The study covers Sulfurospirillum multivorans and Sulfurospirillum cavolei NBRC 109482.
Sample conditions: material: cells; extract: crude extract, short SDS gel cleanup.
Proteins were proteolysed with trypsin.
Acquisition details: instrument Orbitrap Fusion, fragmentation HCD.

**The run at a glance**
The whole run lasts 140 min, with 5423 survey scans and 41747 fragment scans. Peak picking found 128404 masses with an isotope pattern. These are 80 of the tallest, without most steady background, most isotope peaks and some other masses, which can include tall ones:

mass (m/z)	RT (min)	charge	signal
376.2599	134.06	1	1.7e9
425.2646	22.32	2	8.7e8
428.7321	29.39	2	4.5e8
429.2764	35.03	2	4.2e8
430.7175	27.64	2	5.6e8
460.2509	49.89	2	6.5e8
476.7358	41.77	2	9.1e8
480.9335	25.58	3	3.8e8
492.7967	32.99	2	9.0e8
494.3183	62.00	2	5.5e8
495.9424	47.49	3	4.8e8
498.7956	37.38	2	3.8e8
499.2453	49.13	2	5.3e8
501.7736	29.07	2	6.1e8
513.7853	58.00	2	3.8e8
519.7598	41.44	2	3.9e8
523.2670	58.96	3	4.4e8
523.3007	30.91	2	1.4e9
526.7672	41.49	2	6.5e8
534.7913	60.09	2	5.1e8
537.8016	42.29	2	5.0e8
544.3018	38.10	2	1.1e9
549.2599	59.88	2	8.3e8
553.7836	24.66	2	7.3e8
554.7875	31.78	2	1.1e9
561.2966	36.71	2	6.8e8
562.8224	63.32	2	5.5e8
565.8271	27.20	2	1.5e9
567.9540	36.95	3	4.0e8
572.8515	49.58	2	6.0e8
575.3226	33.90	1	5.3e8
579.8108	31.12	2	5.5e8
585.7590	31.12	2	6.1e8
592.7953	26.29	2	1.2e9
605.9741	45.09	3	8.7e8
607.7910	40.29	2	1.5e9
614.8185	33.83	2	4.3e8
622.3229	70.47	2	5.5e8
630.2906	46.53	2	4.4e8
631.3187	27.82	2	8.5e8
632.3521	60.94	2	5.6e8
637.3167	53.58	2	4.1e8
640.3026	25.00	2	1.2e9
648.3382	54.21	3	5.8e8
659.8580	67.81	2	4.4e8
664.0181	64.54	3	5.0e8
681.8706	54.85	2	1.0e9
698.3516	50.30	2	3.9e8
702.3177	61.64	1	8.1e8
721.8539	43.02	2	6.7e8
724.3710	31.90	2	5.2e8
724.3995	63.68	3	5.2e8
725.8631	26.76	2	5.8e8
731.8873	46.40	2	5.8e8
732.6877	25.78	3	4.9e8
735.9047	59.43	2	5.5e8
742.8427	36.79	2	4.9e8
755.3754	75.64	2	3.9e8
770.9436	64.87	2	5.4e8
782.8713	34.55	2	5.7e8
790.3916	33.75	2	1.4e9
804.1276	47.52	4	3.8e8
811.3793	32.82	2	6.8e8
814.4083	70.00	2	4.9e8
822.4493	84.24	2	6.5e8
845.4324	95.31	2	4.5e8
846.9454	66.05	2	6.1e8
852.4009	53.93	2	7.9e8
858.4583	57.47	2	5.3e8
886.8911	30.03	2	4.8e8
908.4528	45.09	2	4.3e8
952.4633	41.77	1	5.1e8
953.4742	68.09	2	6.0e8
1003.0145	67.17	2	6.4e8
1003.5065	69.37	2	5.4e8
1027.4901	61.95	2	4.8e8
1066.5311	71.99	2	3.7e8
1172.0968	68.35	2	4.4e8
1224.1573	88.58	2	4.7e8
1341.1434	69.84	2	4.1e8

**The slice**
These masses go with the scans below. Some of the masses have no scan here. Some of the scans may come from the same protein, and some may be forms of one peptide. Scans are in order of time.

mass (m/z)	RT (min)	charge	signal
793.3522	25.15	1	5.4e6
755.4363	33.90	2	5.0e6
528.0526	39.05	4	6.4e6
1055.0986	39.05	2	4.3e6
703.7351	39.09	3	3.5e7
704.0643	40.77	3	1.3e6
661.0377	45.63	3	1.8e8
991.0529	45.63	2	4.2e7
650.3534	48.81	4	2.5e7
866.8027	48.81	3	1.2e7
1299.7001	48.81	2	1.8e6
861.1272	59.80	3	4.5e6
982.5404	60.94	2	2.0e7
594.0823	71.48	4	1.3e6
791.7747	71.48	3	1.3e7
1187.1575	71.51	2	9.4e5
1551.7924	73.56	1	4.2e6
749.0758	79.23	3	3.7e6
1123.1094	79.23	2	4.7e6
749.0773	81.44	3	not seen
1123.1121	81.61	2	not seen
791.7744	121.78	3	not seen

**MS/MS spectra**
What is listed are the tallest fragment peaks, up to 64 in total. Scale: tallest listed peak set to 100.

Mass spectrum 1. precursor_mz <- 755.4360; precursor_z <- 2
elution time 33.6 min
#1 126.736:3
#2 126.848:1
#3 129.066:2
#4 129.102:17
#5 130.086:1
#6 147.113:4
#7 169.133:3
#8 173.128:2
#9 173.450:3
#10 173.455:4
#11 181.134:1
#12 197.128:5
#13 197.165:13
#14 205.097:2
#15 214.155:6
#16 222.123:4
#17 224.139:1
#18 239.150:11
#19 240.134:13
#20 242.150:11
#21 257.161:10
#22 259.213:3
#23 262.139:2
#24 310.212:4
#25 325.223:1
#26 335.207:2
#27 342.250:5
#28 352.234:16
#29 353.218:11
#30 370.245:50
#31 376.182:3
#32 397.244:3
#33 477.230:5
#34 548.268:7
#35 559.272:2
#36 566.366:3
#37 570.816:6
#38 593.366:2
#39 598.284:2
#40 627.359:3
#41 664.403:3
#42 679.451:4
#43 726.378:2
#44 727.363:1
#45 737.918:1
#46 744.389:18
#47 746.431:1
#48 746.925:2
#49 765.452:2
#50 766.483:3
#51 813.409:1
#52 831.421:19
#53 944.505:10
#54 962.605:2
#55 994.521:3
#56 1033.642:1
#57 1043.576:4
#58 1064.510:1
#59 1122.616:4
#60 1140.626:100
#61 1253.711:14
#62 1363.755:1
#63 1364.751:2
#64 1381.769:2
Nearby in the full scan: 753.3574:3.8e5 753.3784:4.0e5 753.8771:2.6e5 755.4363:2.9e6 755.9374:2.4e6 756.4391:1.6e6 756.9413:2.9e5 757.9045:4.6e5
Candidates, best first:
1) KQIPVISPVATNDK, probability 99%
Protein: Amino acid ABC transporter, amino acid-binding protein LivJ/LivK-like (SMUL_0639, A0AA86AKH8)
Peak annotations:
  147.113 y1
  262.139 y2
  376.182 y3
  477.230 y4
  548.268 y5
  744.389 y7
  831.421 y8
  944.505 y9
  1043.576 y10
  1140.626 y11
  570.816 y11(2+)
  1253.711 y12
  627.359 y12(2+)
  1381.769 y13
  257.161 b2
  370.245 b3
  566.366 b5
  679.451 b6
  766.483 b7
  962.605 b9
  1033.642 b10
  1363.755 b13
  129.102 y1-H2O
  130.086 y1-NH3
  726.378 y7-H2O
  727.363 y7-NH3
  813.409 y8-H2O
  1122.616 y11-H2O
  1364.751 y13-NH3
  239.150 b2-H2O
  240.134 b2-NH3
  352.234 b3-H2O
  353.218 b3-NH3
  342.250 a3
  746.431 precursor-H2O(2+)
  746.925 precursor-NH3(2+)
  169.133 int PV-CO
  197.128 int PV
  214.155 int QI-CO
  242.150 int QI
  310.212 int IPV
  397.244 int PVIS
  593.366 int PVISPV
  598.284 int PVATND

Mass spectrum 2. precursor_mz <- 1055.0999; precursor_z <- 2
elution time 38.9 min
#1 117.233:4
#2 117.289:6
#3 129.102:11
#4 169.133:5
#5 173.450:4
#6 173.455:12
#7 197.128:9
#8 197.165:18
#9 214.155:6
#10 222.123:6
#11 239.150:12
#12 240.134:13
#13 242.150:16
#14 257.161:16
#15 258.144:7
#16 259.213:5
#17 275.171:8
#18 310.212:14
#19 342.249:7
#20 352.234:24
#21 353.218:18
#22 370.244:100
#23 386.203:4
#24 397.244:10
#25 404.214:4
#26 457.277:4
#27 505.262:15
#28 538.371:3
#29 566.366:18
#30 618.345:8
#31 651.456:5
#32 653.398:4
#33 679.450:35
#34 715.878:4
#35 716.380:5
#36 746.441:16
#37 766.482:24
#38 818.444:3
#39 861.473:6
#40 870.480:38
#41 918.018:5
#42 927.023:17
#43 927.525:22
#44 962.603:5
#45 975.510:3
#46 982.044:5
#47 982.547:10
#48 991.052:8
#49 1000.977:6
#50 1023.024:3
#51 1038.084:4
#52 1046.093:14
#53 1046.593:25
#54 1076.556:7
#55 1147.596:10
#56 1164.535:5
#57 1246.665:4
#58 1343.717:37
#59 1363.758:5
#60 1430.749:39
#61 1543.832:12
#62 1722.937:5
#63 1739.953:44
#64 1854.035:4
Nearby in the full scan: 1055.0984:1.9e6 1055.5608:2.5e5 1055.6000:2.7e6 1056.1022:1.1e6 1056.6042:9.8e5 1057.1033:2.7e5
Relative to scan 1, this peptide measures about 599.33 Da heavier. Recurring here: scan 1's b2, b3, b5, b6, b7, b9 and b13. Shifted by that mass: scan 1's y1 to 746.441 (y6 here), y2 to 861.473 (y7 here), y3 to 975.510 (y8 here), y4 to 1076.556 (y9 here), y5 to 1147.596 (y10 here).
Candidates, best first:
1) KQIPVISPVATNDKLTEQK, probability 99%
Protein: Amino acid ABC transporter, amino acid-binding protein LivJ/LivK-like (SMUL_0639, A0AA86AKH8)
Peak annotations:
  275.171 y2
  404.214 y3
  505.262 y4
  618.345 y5
  746.441 y6
  861.473 y7
  975.510 y8
  1076.556 y9
  1147.596 y10
  1246.665 y11
  1343.717 y12
  1430.749 y13
  715.878 y13(2+)
  1543.832 y14
  1739.953 y16
  870.480 y16(2+)
  927.023 y17(2+)
  991.052 y18(2+)
  257.161 b2
  370.244 b3
  566.366 b5
  679.450 b6
  766.482 b7
  962.603 b9
  1363.758 b13
  918.018 b17(2+)
  982.044 b18(2+)
  129.102 y1-H2O
  258.144 y2-NH3
  386.203 y3-H2O
  1722.937 y16-NH3
  982.547 y18-NH3(2+)
  239.150 b2-H2O
  240.134 b2-NH3
  352.234 b3-H2O
  353.218 b3-NH3
  342.249 a3
  538.371 a5
  651.456 a6
  1046.093 precursor-H2O(2+)
  1046.593 precursor-NH3(2+)
  169.133 int PV-CO
  197.128 int PV
  214.155 int QI-CO
  242.150 int QI
  310.212 int IPV
  397.244 int PVIS
  716.380 y13(2+) iso1
  927.525 y17(2+) iso1

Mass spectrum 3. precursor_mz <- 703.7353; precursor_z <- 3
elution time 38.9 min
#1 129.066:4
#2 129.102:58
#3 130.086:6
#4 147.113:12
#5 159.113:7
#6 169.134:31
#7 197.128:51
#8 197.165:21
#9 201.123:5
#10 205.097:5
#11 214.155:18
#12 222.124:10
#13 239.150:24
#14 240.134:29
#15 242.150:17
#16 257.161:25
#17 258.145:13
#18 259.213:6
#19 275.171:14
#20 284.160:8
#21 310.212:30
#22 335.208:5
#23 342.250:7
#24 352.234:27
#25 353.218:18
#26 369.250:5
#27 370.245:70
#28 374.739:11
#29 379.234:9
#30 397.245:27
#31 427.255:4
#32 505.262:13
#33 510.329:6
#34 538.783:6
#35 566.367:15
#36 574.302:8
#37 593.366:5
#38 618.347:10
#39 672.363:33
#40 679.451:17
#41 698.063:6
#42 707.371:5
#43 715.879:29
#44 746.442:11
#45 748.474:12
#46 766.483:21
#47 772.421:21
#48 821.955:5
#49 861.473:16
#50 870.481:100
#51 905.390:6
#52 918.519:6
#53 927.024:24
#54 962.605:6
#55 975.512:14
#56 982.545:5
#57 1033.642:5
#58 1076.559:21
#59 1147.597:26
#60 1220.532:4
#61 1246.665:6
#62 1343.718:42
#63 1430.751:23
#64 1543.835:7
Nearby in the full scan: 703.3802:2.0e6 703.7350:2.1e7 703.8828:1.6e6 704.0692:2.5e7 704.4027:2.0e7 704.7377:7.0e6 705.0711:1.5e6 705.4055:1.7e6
The same neutral mass as scan 2, at another charge and at about the same time. The peaks in common include that scan's y10, y11, y12, y13, y13(2+), y14, y16(2+) and y17(2+).
Candidates, best first:
1) KQIPVISPVATNDKLTEQK, probability 99%
Protein: Amino acid ABC transporter, amino acid-binding protein LivJ/LivK-like (SMUL_0639, A0AA86AKH8)
Peak annotations:
  147.113 y1
  275.171 y2
  505.262 y4
  618.347 y5
  746.442 y6
  861.473 y7
  975.512 y8
  1076.559 y9
  538.783 y9(2+)
  1147.597 y10
  574.302 y10(2+)
  1246.665 y11
  1343.718 y12
  672.363 y12(2+)
  1430.751 y13
  715.879 y13(2+)
  1543.835 y14
  772.421 y14(2+)
  821.955 y15(2+)
  870.481 y16(2+)
  927.024 y17(2+)
  257.161 b2
  370.245 b3
  566.367 b5
  679.451 b6
  766.483 b7
  962.605 b9
  1033.642 b10
  129.102 y1-H2O
  130.086 y1-NH3
  258.145 y2-NH3
  707.371 y13-NH3(2+)
  918.519 y17-NH3(2+)
  982.545 y18-NH3(2+)
  239.150 b2-H2O
  240.134 b2-NH3
  352.234 b3-H2O
  353.218 b3-NH3
  748.474 b7-H2O
  374.739 b7-H2O(2+)
  342.250 a3
  698.063 precursor-NH3(3+)
  169.134 int PV-CO
  197.128 int PV
  201.123 int IS
  214.155 int QI-CO
  242.150 int QI
  284.160 int SPV
  310.212 int IPV
  397.245 int PVIS
  593.366 int PVISPV

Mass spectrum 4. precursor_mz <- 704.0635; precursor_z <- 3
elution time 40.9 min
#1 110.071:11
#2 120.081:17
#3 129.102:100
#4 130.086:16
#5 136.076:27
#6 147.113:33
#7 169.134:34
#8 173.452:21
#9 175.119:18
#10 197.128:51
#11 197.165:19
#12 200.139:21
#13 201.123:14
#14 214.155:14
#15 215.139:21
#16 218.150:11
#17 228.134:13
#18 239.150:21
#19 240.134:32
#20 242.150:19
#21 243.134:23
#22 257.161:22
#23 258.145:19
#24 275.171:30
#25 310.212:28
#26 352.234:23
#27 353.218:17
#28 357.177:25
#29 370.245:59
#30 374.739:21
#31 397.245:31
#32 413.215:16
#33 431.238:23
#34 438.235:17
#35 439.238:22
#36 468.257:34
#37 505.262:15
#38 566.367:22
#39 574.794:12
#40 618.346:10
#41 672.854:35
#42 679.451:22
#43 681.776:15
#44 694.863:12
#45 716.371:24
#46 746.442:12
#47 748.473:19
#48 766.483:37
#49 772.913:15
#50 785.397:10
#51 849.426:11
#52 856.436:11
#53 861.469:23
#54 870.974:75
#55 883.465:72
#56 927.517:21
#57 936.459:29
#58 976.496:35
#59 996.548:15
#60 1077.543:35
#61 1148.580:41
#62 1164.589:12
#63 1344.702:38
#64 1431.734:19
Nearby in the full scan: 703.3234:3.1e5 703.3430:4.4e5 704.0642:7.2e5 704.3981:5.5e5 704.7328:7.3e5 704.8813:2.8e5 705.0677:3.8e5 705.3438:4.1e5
Relative to scan 2, the neutral mass is about 0.98 Da heavier. Shared peaks include scan 2's b5, b6, b7, y2, y4, y5, y6 and y7. Shifted by that mass: that scan's y8 to 976.496, y9 to 1077.543, y10 to 1148.580, y12 to 1344.702, y13 to 1431.734.
Candidates, best first:
1) KQIPVISPVATN(+0.98)DKLTEQK, probability 99%
Protein: Amino acid ABC transporter, amino acid-binding protein LivJ/LivK-like (SMUL_0639, A0AA86AKH8)
Peak annotations:
  147.113 y1
  275.171 y2
  505.262 y4
  618.346 y5
  746.442 y6
  861.469 y7
  431.238 y7(2+)
  976.496 y8
  1077.543 y9
  1148.580 y10
  574.794 y10(2+)
  1344.702 y12
  672.854 y12(2+)
  1431.734 y13
  716.371 y13(2+)
  772.913 y14(2+)
  870.974 y16(2+)
  927.517 y17(2+)
  257.161 b2
  370.245 b3
  566.367 b5
  679.451 b6
  766.483 b7
  129.102 y1-H2O
  130.086 y1-NH3
  258.145 y2-NH3
  239.150 b2-H2O
  240.134 b2-NH3
  120.081 b2-H2O(2+)
  352.234 b3-H2O
  353.218 b3-NH3
  748.473 b7-H2O
  374.739 b7-H2O(2+)
  169.134 int PV-CO
  197.128 int PV
  201.123 int IS
  214.155 int QI-CO
  215.139 int LT
  242.150 int QI
  310.212 int IPV
  397.245 int PVIS

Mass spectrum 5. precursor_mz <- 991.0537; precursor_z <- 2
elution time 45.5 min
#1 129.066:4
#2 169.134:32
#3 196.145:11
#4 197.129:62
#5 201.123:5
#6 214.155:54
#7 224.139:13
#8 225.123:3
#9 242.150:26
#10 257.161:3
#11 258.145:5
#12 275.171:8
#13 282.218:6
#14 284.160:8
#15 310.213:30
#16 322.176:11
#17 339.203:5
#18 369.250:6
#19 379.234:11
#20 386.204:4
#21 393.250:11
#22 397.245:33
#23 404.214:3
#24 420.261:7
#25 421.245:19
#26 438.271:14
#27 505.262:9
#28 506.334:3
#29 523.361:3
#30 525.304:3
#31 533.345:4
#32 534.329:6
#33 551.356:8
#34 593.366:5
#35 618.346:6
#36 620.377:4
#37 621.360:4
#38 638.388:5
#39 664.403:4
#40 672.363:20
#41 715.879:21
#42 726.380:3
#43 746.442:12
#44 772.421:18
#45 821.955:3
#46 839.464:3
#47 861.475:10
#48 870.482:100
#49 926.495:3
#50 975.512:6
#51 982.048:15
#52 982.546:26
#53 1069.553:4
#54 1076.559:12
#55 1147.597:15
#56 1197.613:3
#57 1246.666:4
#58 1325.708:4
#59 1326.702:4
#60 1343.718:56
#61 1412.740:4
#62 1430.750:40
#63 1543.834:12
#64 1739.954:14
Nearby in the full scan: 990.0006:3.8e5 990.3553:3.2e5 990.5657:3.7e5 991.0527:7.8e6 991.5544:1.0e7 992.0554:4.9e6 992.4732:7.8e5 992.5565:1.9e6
Compared with scan 3, this peptide measures about 128.09 Da lighter. Recurring here: scan 3's y12, y12(2+), y13, y13(2+), y14, y14(2+), y15(2+) and y16(2+). Shifted by that mass: scan 3's b3 to 242.150 (b2 here), b5 to 438.271 (b4 here), b6 to 551.356 (b5 here), b7 to 638.388 (b6 here).
Candidates, best first:
1) QIPVISPVATNDKLTEQK, probability 99%
Protein: Amino acid ABC transporter, amino acid-binding protein LivJ/LivK-like (SMUL_0639, A0AA86AKH8)
Peak annotations:
  275.171 y2
  404.214 y3
  505.262 y4
  618.346 y5
  746.442 y6
  861.475 y7
  975.512 y8
  1076.559 y9
  1147.597 y10
  1246.666 y11
  1343.718 y12
  672.363 y12(2+)
  1430.750 y13
  715.879 y13(2+)
  1543.834 y14
  772.421 y14(2+)
  821.955 y15(2+)
  1739.954 y16
  870.482 y16(2+)
  242.150 b2
  339.203 b3
  438.271 b4
  551.356 b5
  638.388 b6
  257.161 y2-H2O
  258.145 y2-NH3
  386.204 y3-H2O
  1325.708 y12-H2O
  1326.702 y12-NH3
  1412.740 y13-H2O
  224.139 b2-H2O
  225.123 b2-NH3
  322.176 b3-NH3
  420.261 b4-H2O
  421.245 b4-NH3
  533.345 b5-H2O
  534.329 b5-NH3
  620.377 b6-H2O
  621.360 b6-NH3
  214.155 a2
  523.361 a5
  982.048 precursor-H2O(2+)
  982.546 precursor-NH3(2+)
  169.134 int PV-CO
  197.129 int PV
  201.123 int IS
  284.160 int SPV
  310.213 int IPV
  397.245 int PVIS
  593.366 int PVISPV

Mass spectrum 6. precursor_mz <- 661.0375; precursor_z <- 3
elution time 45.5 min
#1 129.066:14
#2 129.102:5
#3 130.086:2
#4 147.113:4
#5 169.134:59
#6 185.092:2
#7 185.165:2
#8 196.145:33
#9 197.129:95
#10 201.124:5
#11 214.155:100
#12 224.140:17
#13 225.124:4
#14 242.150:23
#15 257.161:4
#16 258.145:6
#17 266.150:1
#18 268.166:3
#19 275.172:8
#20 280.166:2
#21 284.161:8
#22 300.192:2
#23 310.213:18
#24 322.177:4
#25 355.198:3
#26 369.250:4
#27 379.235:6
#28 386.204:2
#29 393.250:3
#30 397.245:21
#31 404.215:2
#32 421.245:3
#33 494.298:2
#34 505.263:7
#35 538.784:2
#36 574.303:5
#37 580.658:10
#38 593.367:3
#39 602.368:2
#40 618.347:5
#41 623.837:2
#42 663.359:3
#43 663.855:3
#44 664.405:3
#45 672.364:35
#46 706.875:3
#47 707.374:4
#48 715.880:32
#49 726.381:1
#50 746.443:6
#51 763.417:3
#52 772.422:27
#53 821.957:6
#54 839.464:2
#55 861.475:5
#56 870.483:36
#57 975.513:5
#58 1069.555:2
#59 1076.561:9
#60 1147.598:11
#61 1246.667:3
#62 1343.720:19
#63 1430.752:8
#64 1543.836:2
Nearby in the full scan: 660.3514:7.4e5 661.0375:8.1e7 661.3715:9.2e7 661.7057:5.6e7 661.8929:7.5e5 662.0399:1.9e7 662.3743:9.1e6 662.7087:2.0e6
Same neutral mass as scan 5, at another charge and at about the same time. The peaks in common include that scan's y12, y12(2+), y13, y13(2+), y14, y14(2+), y15(2+) and y16(2+).
Candidates, best first:
1) QIPVISPVATNDKLTEQK, probability 99%
Protein: Amino acid ABC transporter, amino acid-binding protein LivJ/LivK-like (SMUL_0639, A0AA86AKH8)
Peak annotations:
  147.113 y1
  275.172 y2
  404.215 y3
  505.263 y4
  618.347 y5
  746.443 y6
  861.475 y7
  975.513 y8
  1076.561 y9
  538.784 y9(2+)
  1147.598 y10
  574.303 y10(2+)
  1246.667 y11
  623.837 y11(2+)
  1343.720 y12
  672.364 y12(2+)
  1430.752 y13
  715.880 y13(2+)
  1543.836 y14
  772.422 y14(2+)
  821.957 y15(2+)
  870.483 y16(2+)
  580.658 y16(3+)
  242.150 b2
  129.102 y1-H2O
  130.086 y1-NH3
  257.161 y2-H2O
  258.145 y2-NH3
  386.204 y3-H2O
  663.359 y12-H2O(2+)
  663.855 y12-NH3(2+)
  706.875 y13-H2O(2+)
  763.417 y14-H2O(2+)
  224.140 b2-H2O
  225.124 b2-NH3
  322.177 b3-NH3
  421.245 b4-NH3
  214.155 a2
  169.134 int PV-CO
  185.092 int SP
  197.129 int PV
  201.124 int IS
  266.150 int SPV-H2O
  268.166 int PVA
  284.161 int SPV
  300.192 int VIS
  310.213 int IPV
  355.198 int SPVA
  397.245 int PVIS
  494.298 int PVISP
  593.367 int PVISPV
  707.374 y13-H2O(2+) iso1

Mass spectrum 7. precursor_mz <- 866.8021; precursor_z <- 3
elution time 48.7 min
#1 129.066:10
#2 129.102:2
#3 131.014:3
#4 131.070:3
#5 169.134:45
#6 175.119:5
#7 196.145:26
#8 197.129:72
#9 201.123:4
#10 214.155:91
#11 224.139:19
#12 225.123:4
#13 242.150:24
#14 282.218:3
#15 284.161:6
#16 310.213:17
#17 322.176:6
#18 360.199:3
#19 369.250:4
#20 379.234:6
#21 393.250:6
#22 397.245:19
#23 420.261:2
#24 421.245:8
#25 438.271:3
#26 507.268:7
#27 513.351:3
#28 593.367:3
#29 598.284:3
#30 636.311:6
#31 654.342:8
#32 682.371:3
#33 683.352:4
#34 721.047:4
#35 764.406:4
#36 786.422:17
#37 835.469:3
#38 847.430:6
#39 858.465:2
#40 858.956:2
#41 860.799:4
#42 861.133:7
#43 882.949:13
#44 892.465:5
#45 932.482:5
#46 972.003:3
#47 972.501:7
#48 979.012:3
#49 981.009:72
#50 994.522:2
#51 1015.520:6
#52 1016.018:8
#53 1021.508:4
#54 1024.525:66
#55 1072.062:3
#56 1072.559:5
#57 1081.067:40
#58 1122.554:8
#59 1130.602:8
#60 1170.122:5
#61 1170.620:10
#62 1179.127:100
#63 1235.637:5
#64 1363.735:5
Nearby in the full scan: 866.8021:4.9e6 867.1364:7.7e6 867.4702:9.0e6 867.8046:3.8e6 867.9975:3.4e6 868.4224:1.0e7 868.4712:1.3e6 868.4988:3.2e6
Relative to scan 5, the neutral mass is about 617.29 Da heavier. Recurring here: scan 5's b2 and b4. Shifted by that mass, divided by the ion's charge: that scan's y2 to 892.465 (y7 here), y3 to 1021.508 (y8 here), y4 to 1122.554 (y9 here), y5 to 1235.637 (y10 here), y12(2+) to 981.009 (y17(2+) here).
Candidates, best first:
1) QIPVISPVATNDKLTEQKEFANR, probability 99%
Protein: Amino acid ABC transporter, amino acid-binding protein LivJ/LivK-like (SMUL_0639, A0AA86AKH8)
Peak annotations:
  175.119 y1
  360.199 y3
  507.268 y4
  636.311 y5
  764.406 y6
  892.465 y7
  1021.508 y8
  1122.554 y9
  1235.637 y10
  847.430 y14(2+)
  882.949 y15(2+)
  932.482 y16(2+)
  981.009 y17(2+)
  1024.525 y18(2+)
  1081.067 y19(2+)
  1130.602 y20(2+)
  1179.127 y21(2+)
  786.422 y21(3+)
  242.150 b2
  438.271 b4
  972.003 y17-H2O(2+)
  972.501 y17-NH3(2+)
  1015.520 y18-H2O(2+)
  1016.018 y18-NH3(2+)
  1072.062 y19-H2O(2+)
  1072.559 y19-NH3(2+)
  1170.122 y21-H2O(2+)
  1170.620 y21-NH3(2+)
  224.139 b2-H2O
  225.123 b2-NH3
  322.176 b3-NH3
  420.261 b4-H2O
  421.245 b4-NH3
  214.155 a2
  860.799 precursor-H2O(3+)
  861.133 precursor-NH3(3+)
  169.134 int PV-CO
  197.129 int PV
  201.123 int IS
  284.161 int SPV
  310.213 int IPV
  397.245 int PVIS
  593.367 int PVISPV
  598.284 int PVATND

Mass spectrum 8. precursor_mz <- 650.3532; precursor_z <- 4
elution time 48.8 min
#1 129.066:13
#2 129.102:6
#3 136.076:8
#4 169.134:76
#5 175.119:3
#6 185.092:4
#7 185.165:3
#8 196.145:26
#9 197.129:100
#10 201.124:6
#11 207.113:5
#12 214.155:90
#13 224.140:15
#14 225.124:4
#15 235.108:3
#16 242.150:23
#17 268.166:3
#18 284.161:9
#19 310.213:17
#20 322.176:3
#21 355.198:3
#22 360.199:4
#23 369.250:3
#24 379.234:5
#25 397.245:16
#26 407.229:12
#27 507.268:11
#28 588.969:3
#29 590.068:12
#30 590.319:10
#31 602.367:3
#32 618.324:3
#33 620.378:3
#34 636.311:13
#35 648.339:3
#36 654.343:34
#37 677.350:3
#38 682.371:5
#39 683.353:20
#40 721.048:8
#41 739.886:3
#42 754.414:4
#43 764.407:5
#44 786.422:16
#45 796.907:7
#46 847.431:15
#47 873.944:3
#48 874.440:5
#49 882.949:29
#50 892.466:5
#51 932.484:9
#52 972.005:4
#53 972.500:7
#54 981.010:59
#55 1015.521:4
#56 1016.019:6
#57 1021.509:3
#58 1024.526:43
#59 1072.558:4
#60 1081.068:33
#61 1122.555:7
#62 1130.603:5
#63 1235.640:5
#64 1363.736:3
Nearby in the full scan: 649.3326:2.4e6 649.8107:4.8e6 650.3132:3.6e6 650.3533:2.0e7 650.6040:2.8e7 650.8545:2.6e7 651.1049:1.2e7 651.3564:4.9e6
The same neutral mass as scan 7, in a different charge state and at about the same time. Recurring here: scan 7's y14(2+), y15(2+), y16(2+), y17(2+), y18(2+), y19(2+), y20(2+) and y21(3+).
Candidates, best first:
1) QIPVISPVATNDKLTEQKEFANR, probability 99%
Protein: Amino acid ABC transporter, amino acid-binding protein LivJ/LivK-like (SMUL_0639, A0AA86AKH8)
Peak annotations:
  175.119 y1
  360.199 y3
  507.268 y4
  636.311 y5
  764.407 y6
  892.466 y7
  1021.509 y8
  1122.555 y9
  618.324 y10(2+)
  739.886 y12(2+)
  796.907 y13(2+)
  847.431 y14(2+)
  882.949 y15(2+)
  588.969 y15(3+)
  932.484 y16(2+)
  981.010 y17(2+)
  654.343 y17(3+)
  1024.526 y18(2+)
  683.353 y18(3+)
  1081.068 y19(2+)
  721.048 y19(3+)
  1130.603 y20(2+)
  786.422 y21(3+)
  590.068 y21(4+)
  242.150 b2
  873.944 y15-H2O(2+)
  972.005 y17-H2O(2+)
  972.500 y17-NH3(2+)
  1015.521 y18-H2O(2+)
  1016.019 y18-NH3(2+)
  1072.558 y19-NH3(2+)
  224.140 b2-H2O
  225.124 b2-NH3
  322.176 b3-NH3
  620.378 b6-H2O
  214.155 a2
  169.134 int PV-CO
  185.092 int SP
  197.129 int PV
  201.124 int IS
  268.166 int PVA
  284.161 int SPV
  310.213 int IPV
  355.198 int SPVA
  397.245 int PVIS
  590.319 y21(4+) iso1
  874.440 y15-H2O(2+) iso1

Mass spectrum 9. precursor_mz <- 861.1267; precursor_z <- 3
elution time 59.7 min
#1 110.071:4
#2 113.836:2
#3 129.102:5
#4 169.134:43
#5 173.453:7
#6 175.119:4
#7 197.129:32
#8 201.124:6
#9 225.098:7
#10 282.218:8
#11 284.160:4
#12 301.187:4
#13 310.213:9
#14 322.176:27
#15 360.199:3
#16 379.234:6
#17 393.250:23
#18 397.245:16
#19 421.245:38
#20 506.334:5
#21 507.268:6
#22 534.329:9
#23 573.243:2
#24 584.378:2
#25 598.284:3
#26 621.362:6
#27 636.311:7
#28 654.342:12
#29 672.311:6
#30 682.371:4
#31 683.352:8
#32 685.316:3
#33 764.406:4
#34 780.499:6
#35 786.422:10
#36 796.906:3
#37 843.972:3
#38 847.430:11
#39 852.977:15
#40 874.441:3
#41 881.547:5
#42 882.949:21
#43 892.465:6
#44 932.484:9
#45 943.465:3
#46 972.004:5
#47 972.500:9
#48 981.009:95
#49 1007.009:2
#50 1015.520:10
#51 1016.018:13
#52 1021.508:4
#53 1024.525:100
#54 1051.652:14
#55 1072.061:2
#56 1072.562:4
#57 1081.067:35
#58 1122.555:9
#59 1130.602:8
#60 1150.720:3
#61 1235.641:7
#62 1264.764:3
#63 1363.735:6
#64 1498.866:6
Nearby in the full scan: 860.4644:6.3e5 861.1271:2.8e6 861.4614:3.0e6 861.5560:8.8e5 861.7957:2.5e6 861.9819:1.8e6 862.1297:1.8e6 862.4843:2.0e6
Compared with scan 8, the neutral mass is about 17.03 Da lighter. Recurring here: that scan's y14(2+), y15(2+), y16(2+), y17(2+), y18(2+), y19(2+), y20(2+) and y21(3+).
Candidates, best first:
1) (-17.03)-QIPVISPVATNDKLTEQKEFANR, probability 99%
Protein: Amino acid ABC transporter, amino acid-binding protein LivJ/LivK-like (SMUL_0639, A0AA86AKH8)
Peak annotations:
  175.119 y1
  360.199 y3
  507.268 y4
  636.311 y5
  764.406 y6
  892.465 y7
  1021.508 y8
  1122.555 y9
  1235.641 y10
  1363.735 y11
  682.371 y11(2+)
  796.906 y13(2+)
  847.430 y14(2+)
  882.949 y15(2+)
  932.484 y16(2+)
  981.009 y17(2+)
  1024.525 y18(2+)
  1081.067 y19(2+)
  1130.602 y20(2+)
  786.422 y21(3+)
  322.176 b3
  421.245 b4
  534.329 b5
  621.362 b6
  972.004 y17-H2O(2+)
  972.500 y17-NH3(2+)
  1015.520 y18-H2O(2+)
  1016.018 y18-NH3(2+)
  1072.061 y19-H2O(2+)
  1072.562 y19-NH3(2+)
  197.129 a2
  393.250 a4
  506.334 a5
  201.124 int IS
  284.160 int SPV
  310.213 int IPV
  397.245 int PVIS
  598.284 int PVATND
Likely co-fragmented peptide: HSSFNVGLTPVGLIGPK, charge 2, m/z 861.98; its peaks: b2 225.098, y3 301.187, b5 573.243, y6 584.378, b6 672.311, y8 780.499, y9 881.547, b9 943.465, y11 1051.652, y12 1150.720, y13 1264.764, y15 1498.866

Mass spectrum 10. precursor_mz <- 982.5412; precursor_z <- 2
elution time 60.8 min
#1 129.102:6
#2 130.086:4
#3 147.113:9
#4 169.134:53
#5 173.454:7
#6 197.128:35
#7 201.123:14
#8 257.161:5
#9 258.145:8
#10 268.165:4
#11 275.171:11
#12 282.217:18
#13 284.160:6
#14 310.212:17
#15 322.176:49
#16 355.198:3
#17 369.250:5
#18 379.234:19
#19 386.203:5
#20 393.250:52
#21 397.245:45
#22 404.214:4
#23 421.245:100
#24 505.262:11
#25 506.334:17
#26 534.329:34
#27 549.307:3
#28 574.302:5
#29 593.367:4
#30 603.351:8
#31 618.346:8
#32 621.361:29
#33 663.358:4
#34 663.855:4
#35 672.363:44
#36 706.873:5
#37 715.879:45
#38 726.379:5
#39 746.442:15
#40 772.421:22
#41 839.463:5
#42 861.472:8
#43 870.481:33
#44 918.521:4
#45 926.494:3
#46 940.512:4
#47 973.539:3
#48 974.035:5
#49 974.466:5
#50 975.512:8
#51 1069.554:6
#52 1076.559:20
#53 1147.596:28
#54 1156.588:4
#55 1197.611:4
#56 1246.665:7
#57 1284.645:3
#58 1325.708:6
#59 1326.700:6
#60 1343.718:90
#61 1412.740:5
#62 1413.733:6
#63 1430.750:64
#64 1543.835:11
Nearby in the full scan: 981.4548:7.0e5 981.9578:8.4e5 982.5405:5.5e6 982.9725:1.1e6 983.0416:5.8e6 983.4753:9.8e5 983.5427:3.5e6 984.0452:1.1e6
Compared with scan 6, this peptide measures about 17.02 Da lighter. The peaks in common include that scan's y11, y12, y12(2+), y13, y13(2+), y14, y14(2+) and y16(2+).
Candidates, best first:
1) (-17.03)-QIPVISPVATNDKLTEQK, probability 99%
Protein: Amino acid ABC transporter, amino acid-binding protein LivJ/LivK-like (SMUL_0639, A0AA86AKH8)
Peak annotations:
  147.113 y1
  275.171 y2
  404.214 y3
  505.262 y4
  618.346 y5
  746.442 y6
  861.472 y7
  975.512 y8
  1076.559 y9
  1147.596 y10
  574.302 y10(2+)
  1246.665 y11
  1343.718 y12
  672.363 y12(2+)
  1430.750 y13
  715.879 y13(2+)
  1543.835 y14
  772.421 y14(2+)
  870.481 y16(2+)
  322.176 b3
  421.245 b4
  534.329 b5
  621.361 b6
  129.102 y1-H2O
  130.086 y1-NH3
  257.161 y2-H2O
  258.145 y2-NH3
  386.203 y3-H2O
  1325.708 y12-H2O
  1326.700 y12-NH3
  663.358 y12-H2O(2+)
  663.855 y12-NH3(2+)
  1412.740 y13-H2O
  1413.733 y13-NH3
  706.873 y13-H2O(2+)
  603.351 b6-H2O
  197.128 a2
  393.250 a4
  506.334 a5
  593.367 a6
  973.539 precursor-H2O(2+)
  974.035 precursor-NH3(2+)
  201.123 int IS
  268.165 int PVA
  284.160 int SPV
  310.212 int IPV
  355.198 int SPVA
  397.245 int PVIS

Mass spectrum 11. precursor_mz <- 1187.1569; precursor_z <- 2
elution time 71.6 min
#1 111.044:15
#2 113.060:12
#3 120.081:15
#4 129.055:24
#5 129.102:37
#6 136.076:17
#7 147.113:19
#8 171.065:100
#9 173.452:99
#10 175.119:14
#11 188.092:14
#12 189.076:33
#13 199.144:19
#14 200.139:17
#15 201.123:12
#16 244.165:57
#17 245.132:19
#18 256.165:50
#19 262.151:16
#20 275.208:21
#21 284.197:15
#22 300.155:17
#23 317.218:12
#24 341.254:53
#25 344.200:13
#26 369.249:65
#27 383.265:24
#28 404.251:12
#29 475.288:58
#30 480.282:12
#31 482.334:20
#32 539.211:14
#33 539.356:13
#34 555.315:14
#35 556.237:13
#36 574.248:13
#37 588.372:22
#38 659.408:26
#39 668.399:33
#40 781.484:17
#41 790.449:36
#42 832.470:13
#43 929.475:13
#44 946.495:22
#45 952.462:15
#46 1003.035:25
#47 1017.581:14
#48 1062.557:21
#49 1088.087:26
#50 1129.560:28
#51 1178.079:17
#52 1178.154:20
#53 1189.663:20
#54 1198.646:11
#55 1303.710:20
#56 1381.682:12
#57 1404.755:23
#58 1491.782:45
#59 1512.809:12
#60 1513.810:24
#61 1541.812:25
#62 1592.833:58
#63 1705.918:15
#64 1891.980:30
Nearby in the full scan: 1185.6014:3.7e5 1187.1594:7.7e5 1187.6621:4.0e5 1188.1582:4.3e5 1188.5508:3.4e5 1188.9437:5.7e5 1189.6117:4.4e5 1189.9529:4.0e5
Candidates, best first:
1) VVGIIGELTSTNTAQVMAIAEKK, probability 99%
Protein: Amino acid ABC transporter, amino acid-binding protein LivJ/LivK-like (SMUL_0639, A0AA86AKH8)
Peak annotations:
  147.113 y1
  275.208 y2
  404.251 y3
  475.288 y4
  588.372 y5
  659.408 y6
  790.449 y7
  1017.581 y9
  1189.663 y11
  1303.710 y12
  1404.755 y13
  1491.782 y14
  1592.833 y15
  1705.918 y16
  1891.980 y18
  946.495 y18(2+)
  1003.035 y19(2+)
  1088.087 y21(2+)
  199.144 b2
  256.165 b3
  369.249 b4
  482.334 b5
  539.356 b6
  668.399 b7
  781.484 b8
  129.102 y1-H2O
  341.254 a4
  1178.154 precursor-H2O(2+)
  284.197 int GII
  300.155 int IGE
  383.265 int VGII

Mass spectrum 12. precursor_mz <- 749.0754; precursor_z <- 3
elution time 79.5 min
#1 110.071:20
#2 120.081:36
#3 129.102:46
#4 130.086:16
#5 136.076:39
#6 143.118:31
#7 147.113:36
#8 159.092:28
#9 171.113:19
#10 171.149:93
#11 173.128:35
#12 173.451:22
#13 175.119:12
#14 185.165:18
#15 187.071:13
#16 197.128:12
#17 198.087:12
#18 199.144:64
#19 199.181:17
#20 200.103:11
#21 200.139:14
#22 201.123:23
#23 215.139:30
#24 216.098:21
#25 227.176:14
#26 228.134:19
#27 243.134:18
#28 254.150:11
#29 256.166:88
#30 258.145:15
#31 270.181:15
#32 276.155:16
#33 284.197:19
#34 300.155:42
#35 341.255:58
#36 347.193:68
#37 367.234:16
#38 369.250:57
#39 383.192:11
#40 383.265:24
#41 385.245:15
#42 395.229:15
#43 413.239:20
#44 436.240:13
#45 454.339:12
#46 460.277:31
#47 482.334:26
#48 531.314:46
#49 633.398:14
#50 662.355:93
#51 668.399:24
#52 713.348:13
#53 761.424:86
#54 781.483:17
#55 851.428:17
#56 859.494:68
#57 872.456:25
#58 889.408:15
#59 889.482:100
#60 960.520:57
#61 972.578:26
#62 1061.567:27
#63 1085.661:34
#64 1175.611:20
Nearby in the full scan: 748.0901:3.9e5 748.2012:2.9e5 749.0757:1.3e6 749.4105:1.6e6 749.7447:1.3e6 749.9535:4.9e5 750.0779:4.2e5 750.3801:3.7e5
Compared with scan 11, this peptide measures about 128.09 Da lighter. The peaks in common include that scan's b2, b3, b4, b5, b7, b8 and y1. Shifted by that mass: scan 11's y3 to 276.155 (y2 here), y4 to 347.193 (y3 here), y5 to 460.277 (y4 here), y6 to 531.314 (y5 here), y7 to 662.355 (y6 here).
Candidates, best first:
1) VVGIIGELTSTNTAQVMAIAEK, probability 99%
Protein: Amino acid ABC transporter, amino acid-binding protein LivJ/LivK-like (SMUL_0639, A0AA86AKH8)
Peak annotations:
  147.113 y1
  276.155 y2
  347.193 y3
  460.277 y4
  531.314 y5
  662.355 y6
  761.424 y7
  889.482 y8
  960.520 y9
  1061.567 y10
  1175.611 y11
  199.144 b2
  256.166 b3
  369.250 b4
  482.334 b5
  668.399 b7
  781.483 b8
  129.102 y1-H2O
  130.086 y1-NH3
  258.145 y2-H2O
  872.456 y8-NH3
  436.240 y8-H2O(2+)
  171.149 a2
  341.255 a4
  454.339 a5
  143.118 int GI-CO
  171.113 int GI
  187.071 int GE
  197.128 int LT-H2O
  198.087 int TN-H2O
  199.181 int II-CO
  200.103 int AQ
  200.139 int QV-CO
  215.139 int LT
  216.098 int TN
  227.176 int II
  228.134 int QV
  270.181 int VGI
  284.197 int GII
  383.265 int VGII
Likely co-fragmented peptide: EIGILLPEPYLLK, charge 2, m/z 749.45; its peaks: b2 243.134, b3 300.155, b4 413.239, y5 633.398, y7 859.494, y8 972.578, y9 1085.661

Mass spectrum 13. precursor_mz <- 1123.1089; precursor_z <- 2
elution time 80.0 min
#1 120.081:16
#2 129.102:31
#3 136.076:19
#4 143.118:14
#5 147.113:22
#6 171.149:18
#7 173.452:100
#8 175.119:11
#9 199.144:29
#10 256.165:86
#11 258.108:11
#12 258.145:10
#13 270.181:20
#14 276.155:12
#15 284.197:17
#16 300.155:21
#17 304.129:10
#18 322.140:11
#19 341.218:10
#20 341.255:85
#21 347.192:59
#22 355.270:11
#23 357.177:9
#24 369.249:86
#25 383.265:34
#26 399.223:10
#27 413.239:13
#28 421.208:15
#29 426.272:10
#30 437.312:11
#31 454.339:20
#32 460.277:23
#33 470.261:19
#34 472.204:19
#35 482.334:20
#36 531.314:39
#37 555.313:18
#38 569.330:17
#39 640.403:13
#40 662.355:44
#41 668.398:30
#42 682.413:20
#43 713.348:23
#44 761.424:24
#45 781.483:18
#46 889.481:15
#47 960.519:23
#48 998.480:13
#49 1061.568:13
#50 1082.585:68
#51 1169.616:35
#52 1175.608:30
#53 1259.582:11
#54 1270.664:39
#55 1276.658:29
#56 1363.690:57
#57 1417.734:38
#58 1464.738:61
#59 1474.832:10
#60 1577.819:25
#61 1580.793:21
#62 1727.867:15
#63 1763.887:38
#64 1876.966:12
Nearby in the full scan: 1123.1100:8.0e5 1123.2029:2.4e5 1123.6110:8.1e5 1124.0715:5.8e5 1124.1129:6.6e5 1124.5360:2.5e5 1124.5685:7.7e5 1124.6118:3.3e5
Same neutral mass as scan 12, in a different charge state. Recurring here: that scan's y4, y5, y6, y7, y8, y9, y10 and y11.
Candidates, best first:
1) VVGIIGELTSTNTAQVMAIAEK, probability 99%
Protein: Amino acid ABC transporter, amino acid-binding protein LivJ/LivK-like (SMUL_0639, A0AA86AKH8)
Peak annotations:
  147.113 y1
  276.155 y2
  347.192 y3
  460.277 y4
  531.314 y5
  662.355 y6
  761.424 y7
  889.481 y8
  960.519 y9
  1061.568 y10
  1175.608 y11
  1276.658 y12
  1363.690 y13
  1464.738 y14
  1577.819 y15
  1763.887 y17
  1876.966 y18
  199.144 b2
  256.165 b3
  369.249 b4
  482.334 b5
  668.398 b7
  781.483 b8
  129.102 y1-H2O
  258.145 y2-H2O
  171.149 a2
  341.255 a4
  454.339 a5
  640.403 a7
  270.181 int VGI
  284.197 int GII
  300.155 int IGE
  341.218 int GIIG
  383.265 int VGII
  413.239 int IIGE

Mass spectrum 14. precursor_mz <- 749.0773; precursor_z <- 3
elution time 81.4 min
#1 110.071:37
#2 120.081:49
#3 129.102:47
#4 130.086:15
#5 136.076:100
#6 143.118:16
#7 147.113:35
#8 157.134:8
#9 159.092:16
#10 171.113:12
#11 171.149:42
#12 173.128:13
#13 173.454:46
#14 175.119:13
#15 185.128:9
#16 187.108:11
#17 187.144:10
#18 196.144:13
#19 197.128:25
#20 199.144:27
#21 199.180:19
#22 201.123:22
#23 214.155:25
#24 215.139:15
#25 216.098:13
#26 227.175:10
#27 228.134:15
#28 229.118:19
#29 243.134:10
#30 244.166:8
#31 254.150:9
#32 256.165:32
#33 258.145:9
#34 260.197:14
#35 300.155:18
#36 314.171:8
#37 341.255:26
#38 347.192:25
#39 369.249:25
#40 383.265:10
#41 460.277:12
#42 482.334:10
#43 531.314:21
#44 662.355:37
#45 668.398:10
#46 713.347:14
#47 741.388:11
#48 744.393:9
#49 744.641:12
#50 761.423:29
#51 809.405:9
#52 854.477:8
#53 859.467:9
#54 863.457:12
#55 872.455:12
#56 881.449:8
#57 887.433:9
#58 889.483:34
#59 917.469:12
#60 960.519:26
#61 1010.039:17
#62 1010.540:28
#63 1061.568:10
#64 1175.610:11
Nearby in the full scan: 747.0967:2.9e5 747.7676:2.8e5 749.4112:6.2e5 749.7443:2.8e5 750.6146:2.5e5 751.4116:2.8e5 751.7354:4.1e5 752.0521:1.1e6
The same precursor as scan 12, but 2 min later. Shared peaks include scan 12's y4, y5, y6, y7, y8, y9, y10 and y11.
Candidates, best first:
1) VVGIIGELTSTNTAQVMAIAEK, probability 99%
Protein: Amino acid ABC transporter, amino acid-binding protein LivJ/LivK-like (SMUL_0639, A0AA86AKH8)
Peak annotations:
  147.113 y1
  347.192 y3
  460.277 y4
  531.314 y5
  662.355 y6
  761.423 y7
  889.483 y8
  960.519 y9
  1061.568 y10
  1175.610 y11
  199.144 b2
  256.165 b3
  369.249 b4
  482.334 b5
  668.398 b7
  129.102 y1-H2O
  130.086 y1-NH3
  258.145 y2-H2O
  744.393 y7-NH3
  872.455 y8-NH3
  171.149 a2
  341.255 a4
  300.155 int IGE
  314.171 int IAE
  383.265 int VGII

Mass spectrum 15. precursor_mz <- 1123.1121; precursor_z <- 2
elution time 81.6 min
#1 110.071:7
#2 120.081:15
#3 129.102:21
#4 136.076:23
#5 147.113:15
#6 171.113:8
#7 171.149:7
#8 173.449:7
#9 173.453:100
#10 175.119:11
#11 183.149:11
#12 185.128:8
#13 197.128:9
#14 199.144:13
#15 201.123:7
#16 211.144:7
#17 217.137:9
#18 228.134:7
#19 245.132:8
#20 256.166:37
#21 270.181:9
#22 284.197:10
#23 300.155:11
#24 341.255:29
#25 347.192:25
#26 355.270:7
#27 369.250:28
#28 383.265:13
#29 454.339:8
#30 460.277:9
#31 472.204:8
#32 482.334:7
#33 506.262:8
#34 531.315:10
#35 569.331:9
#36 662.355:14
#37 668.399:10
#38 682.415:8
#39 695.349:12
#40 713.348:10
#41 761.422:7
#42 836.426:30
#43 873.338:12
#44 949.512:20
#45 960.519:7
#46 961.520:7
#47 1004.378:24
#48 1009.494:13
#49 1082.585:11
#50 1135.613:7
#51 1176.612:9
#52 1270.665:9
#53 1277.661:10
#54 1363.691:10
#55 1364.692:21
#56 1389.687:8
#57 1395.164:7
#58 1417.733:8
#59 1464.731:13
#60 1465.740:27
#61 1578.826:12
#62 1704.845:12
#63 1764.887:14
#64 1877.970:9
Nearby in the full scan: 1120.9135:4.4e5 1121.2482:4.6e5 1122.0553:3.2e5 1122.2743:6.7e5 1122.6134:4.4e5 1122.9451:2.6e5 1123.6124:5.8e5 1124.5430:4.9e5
Same neutral mass as scan 14, at another charge and at about the same time. Recurring here: scan 14's b7, y1, y3, y4, y5, y6, y7 and y9.
Candidates, best first:
1) VVGIIGELTSTNTAQVMAIAEK, probability 99%
Protein: Amino acid ABC transporter, amino acid-binding protein LivJ/LivK-like (SMUL_0639, A0AA86AKH8)
Peak annotations:
  147.113 y1
  347.192 y3
  460.277 y4
  531.315 y5
  662.355 y6
  761.422 y7
  960.519 y9
  1363.691 y13
  1464.731 y14
  199.144 b2
  256.166 b3
  369.250 b4
  482.334 b5
  668.399 b7
  129.102 y1-H2O
  171.149 a2
  341.255 a4
  454.339 a5
  270.181 int VGI
  284.197 int GII
  300.155 int IGE
  383.265 int VGII
  961.520 y9 iso1

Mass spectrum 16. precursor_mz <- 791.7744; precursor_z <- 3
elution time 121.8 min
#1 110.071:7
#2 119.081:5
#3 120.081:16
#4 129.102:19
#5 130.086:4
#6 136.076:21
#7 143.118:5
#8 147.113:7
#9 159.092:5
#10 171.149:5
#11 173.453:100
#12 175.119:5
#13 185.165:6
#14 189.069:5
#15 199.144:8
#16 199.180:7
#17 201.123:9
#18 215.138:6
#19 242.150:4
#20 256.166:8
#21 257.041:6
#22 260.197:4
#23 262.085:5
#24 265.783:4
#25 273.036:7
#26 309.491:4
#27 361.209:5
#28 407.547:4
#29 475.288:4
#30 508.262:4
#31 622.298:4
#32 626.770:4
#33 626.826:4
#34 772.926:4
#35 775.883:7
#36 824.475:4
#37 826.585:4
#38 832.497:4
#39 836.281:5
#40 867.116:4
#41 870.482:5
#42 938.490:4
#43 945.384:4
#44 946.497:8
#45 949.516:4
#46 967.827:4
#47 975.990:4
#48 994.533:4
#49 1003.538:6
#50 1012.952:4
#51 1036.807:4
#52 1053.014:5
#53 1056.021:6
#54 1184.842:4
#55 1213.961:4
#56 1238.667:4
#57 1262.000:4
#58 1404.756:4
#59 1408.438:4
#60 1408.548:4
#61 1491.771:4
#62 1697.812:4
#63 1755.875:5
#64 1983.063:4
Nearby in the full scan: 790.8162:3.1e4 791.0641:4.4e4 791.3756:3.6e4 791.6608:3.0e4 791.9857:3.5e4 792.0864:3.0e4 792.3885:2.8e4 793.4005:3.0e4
Same neutral mass as scan 11, in a different charge state, but 50 min later. Recurring here: that scan's b2, b3, y1, y4, y13, y14 and y18(2+).
Candidates, best first:
1) VVGIIGELTSTNTAQVMAIAEKK, probability 90%
Protein: Amino acid ABC transporter, amino acid-binding protein LivJ/LivK-like (SMUL_0639, A0AA86AKH8)
Peak annotations:
  147.113 y1
  475.288 y4
  1404.756 y13
  1491.771 y14
  946.497 y18(2+)
  199.144 b2
  256.166 b3
  129.102 y1-H2O
  130.086 y1-NH3
  171.149 a2

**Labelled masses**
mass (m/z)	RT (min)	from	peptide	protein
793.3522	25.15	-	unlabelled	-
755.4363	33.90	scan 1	KQIPVISPVATNDK	Amino acid ABC transporter, amino acid-binding protein LivJ/LivK-like (A0AA86AKH8)
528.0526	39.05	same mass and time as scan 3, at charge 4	KQIPVISPVATNDKLTEQK	Amino acid ABC transporter, amino acid-binding protein LivJ/LivK-like (A0AA86AKH8)
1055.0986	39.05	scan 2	KQIPVISPVATNDKLTEQK	Amino acid ABC transporter, amino acid-binding protein LivJ/LivK-like (A0AA86AKH8)
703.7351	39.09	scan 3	KQIPVISPVATNDKLTEQK	Amino acid ABC transporter, amino acid-binding protein LivJ/LivK-like (A0AA86AKH8)
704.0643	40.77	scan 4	KQIPVISPVATN(+0.98)DKLTEQK	Amino acid ABC transporter, amino acid-binding protein LivJ/LivK-like (A0AA86AKH8)
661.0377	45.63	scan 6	QIPVISPVATNDKLTEQK	Amino acid ABC transporter, amino acid-binding protein LivJ/LivK-like (A0AA86AKH8)
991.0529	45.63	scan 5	QIPVISPVATNDKLTEQK	Amino acid ABC transporter, amino acid-binding protein LivJ/LivK-like (A0AA86AKH8)
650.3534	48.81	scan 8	QIPVISPVATNDKLTEQKEFANR	Amino acid ABC transporter, amino acid-binding protein LivJ/LivK-like (A0AA86AKH8)
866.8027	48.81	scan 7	QIPVISPVATNDKLTEQKEFANR	Amino acid ABC transporter, amino acid-binding protein LivJ/LivK-like (A0AA86AKH8)
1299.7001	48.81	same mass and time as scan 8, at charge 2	QIPVISPVATNDKLTEQKEFANR	Amino acid ABC transporter, amino acid-binding protein LivJ/LivK-like (A0AA86AKH8)
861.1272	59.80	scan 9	(-17.03)-QIPVISPVATNDKLTEQKEFANR	Amino acid ABC transporter, amino acid-binding protein LivJ/LivK-like (A0AA86AKH8)
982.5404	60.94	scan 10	(-17.03)-QIPVISPVATNDKLTEQK	Amino acid ABC transporter, amino acid-binding protein LivJ/LivK-like (A0AA86AKH8)
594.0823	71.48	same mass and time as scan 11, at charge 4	VVGIIGELTSTNTAQVMAIAEKK	Amino acid ABC transporter, amino acid-binding protein LivJ/LivK-like (A0AA86AKH8)
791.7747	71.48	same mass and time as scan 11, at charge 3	VVGIIGELTSTNTAQVMAIAEKK	Amino acid ABC transporter, amino acid-binding protein LivJ/LivK-like (A0AA86AKH8)
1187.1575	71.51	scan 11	VVGIIGELTSTNTAQVMAIAEKK	Amino acid ABC transporter, amino acid-binding protein LivJ/LivK-like (A0AA86AKH8)
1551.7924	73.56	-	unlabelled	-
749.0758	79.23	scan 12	VVGIIGELTSTNTAQVMAIAEK	Amino acid ABC transporter, amino acid-binding protein LivJ/LivK-like (A0AA86AKH8)
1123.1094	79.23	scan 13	VVGIIGELTSTNTAQVMAIAEK	Amino acid ABC transporter, amino acid-binding protein LivJ/LivK-like (A0AA86AKH8)
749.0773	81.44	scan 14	VVGIIGELTSTNTAQVMAIAEK	Amino acid ABC transporter, amino acid-binding protein LivJ/LivK-like (A0AA86AKH8)
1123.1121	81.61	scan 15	VVGIIGELTSTNTAQVMAIAEK	Amino acid ABC transporter, amino acid-binding protein LivJ/LivK-like (A0AA86AKH8)
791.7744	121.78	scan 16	VVGIIGELTSTNTAQVMAIAEKK	Amino acid ABC transporter, amino acid-binding protein LivJ/LivK-like (A0AA86AKH8)

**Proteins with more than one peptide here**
- Scans 1, 2, 3, 4, 5, 6, 7, 8, 9, 10, 11, 12, 13, 14, 15 and 16: 6 peptides of Amino acid ABC transporter, amino acid-binding protein LivJ/LivK-like (SMUL_0639, A0AA86AKH8). These scans cover residues 89-134 of its 372 residues.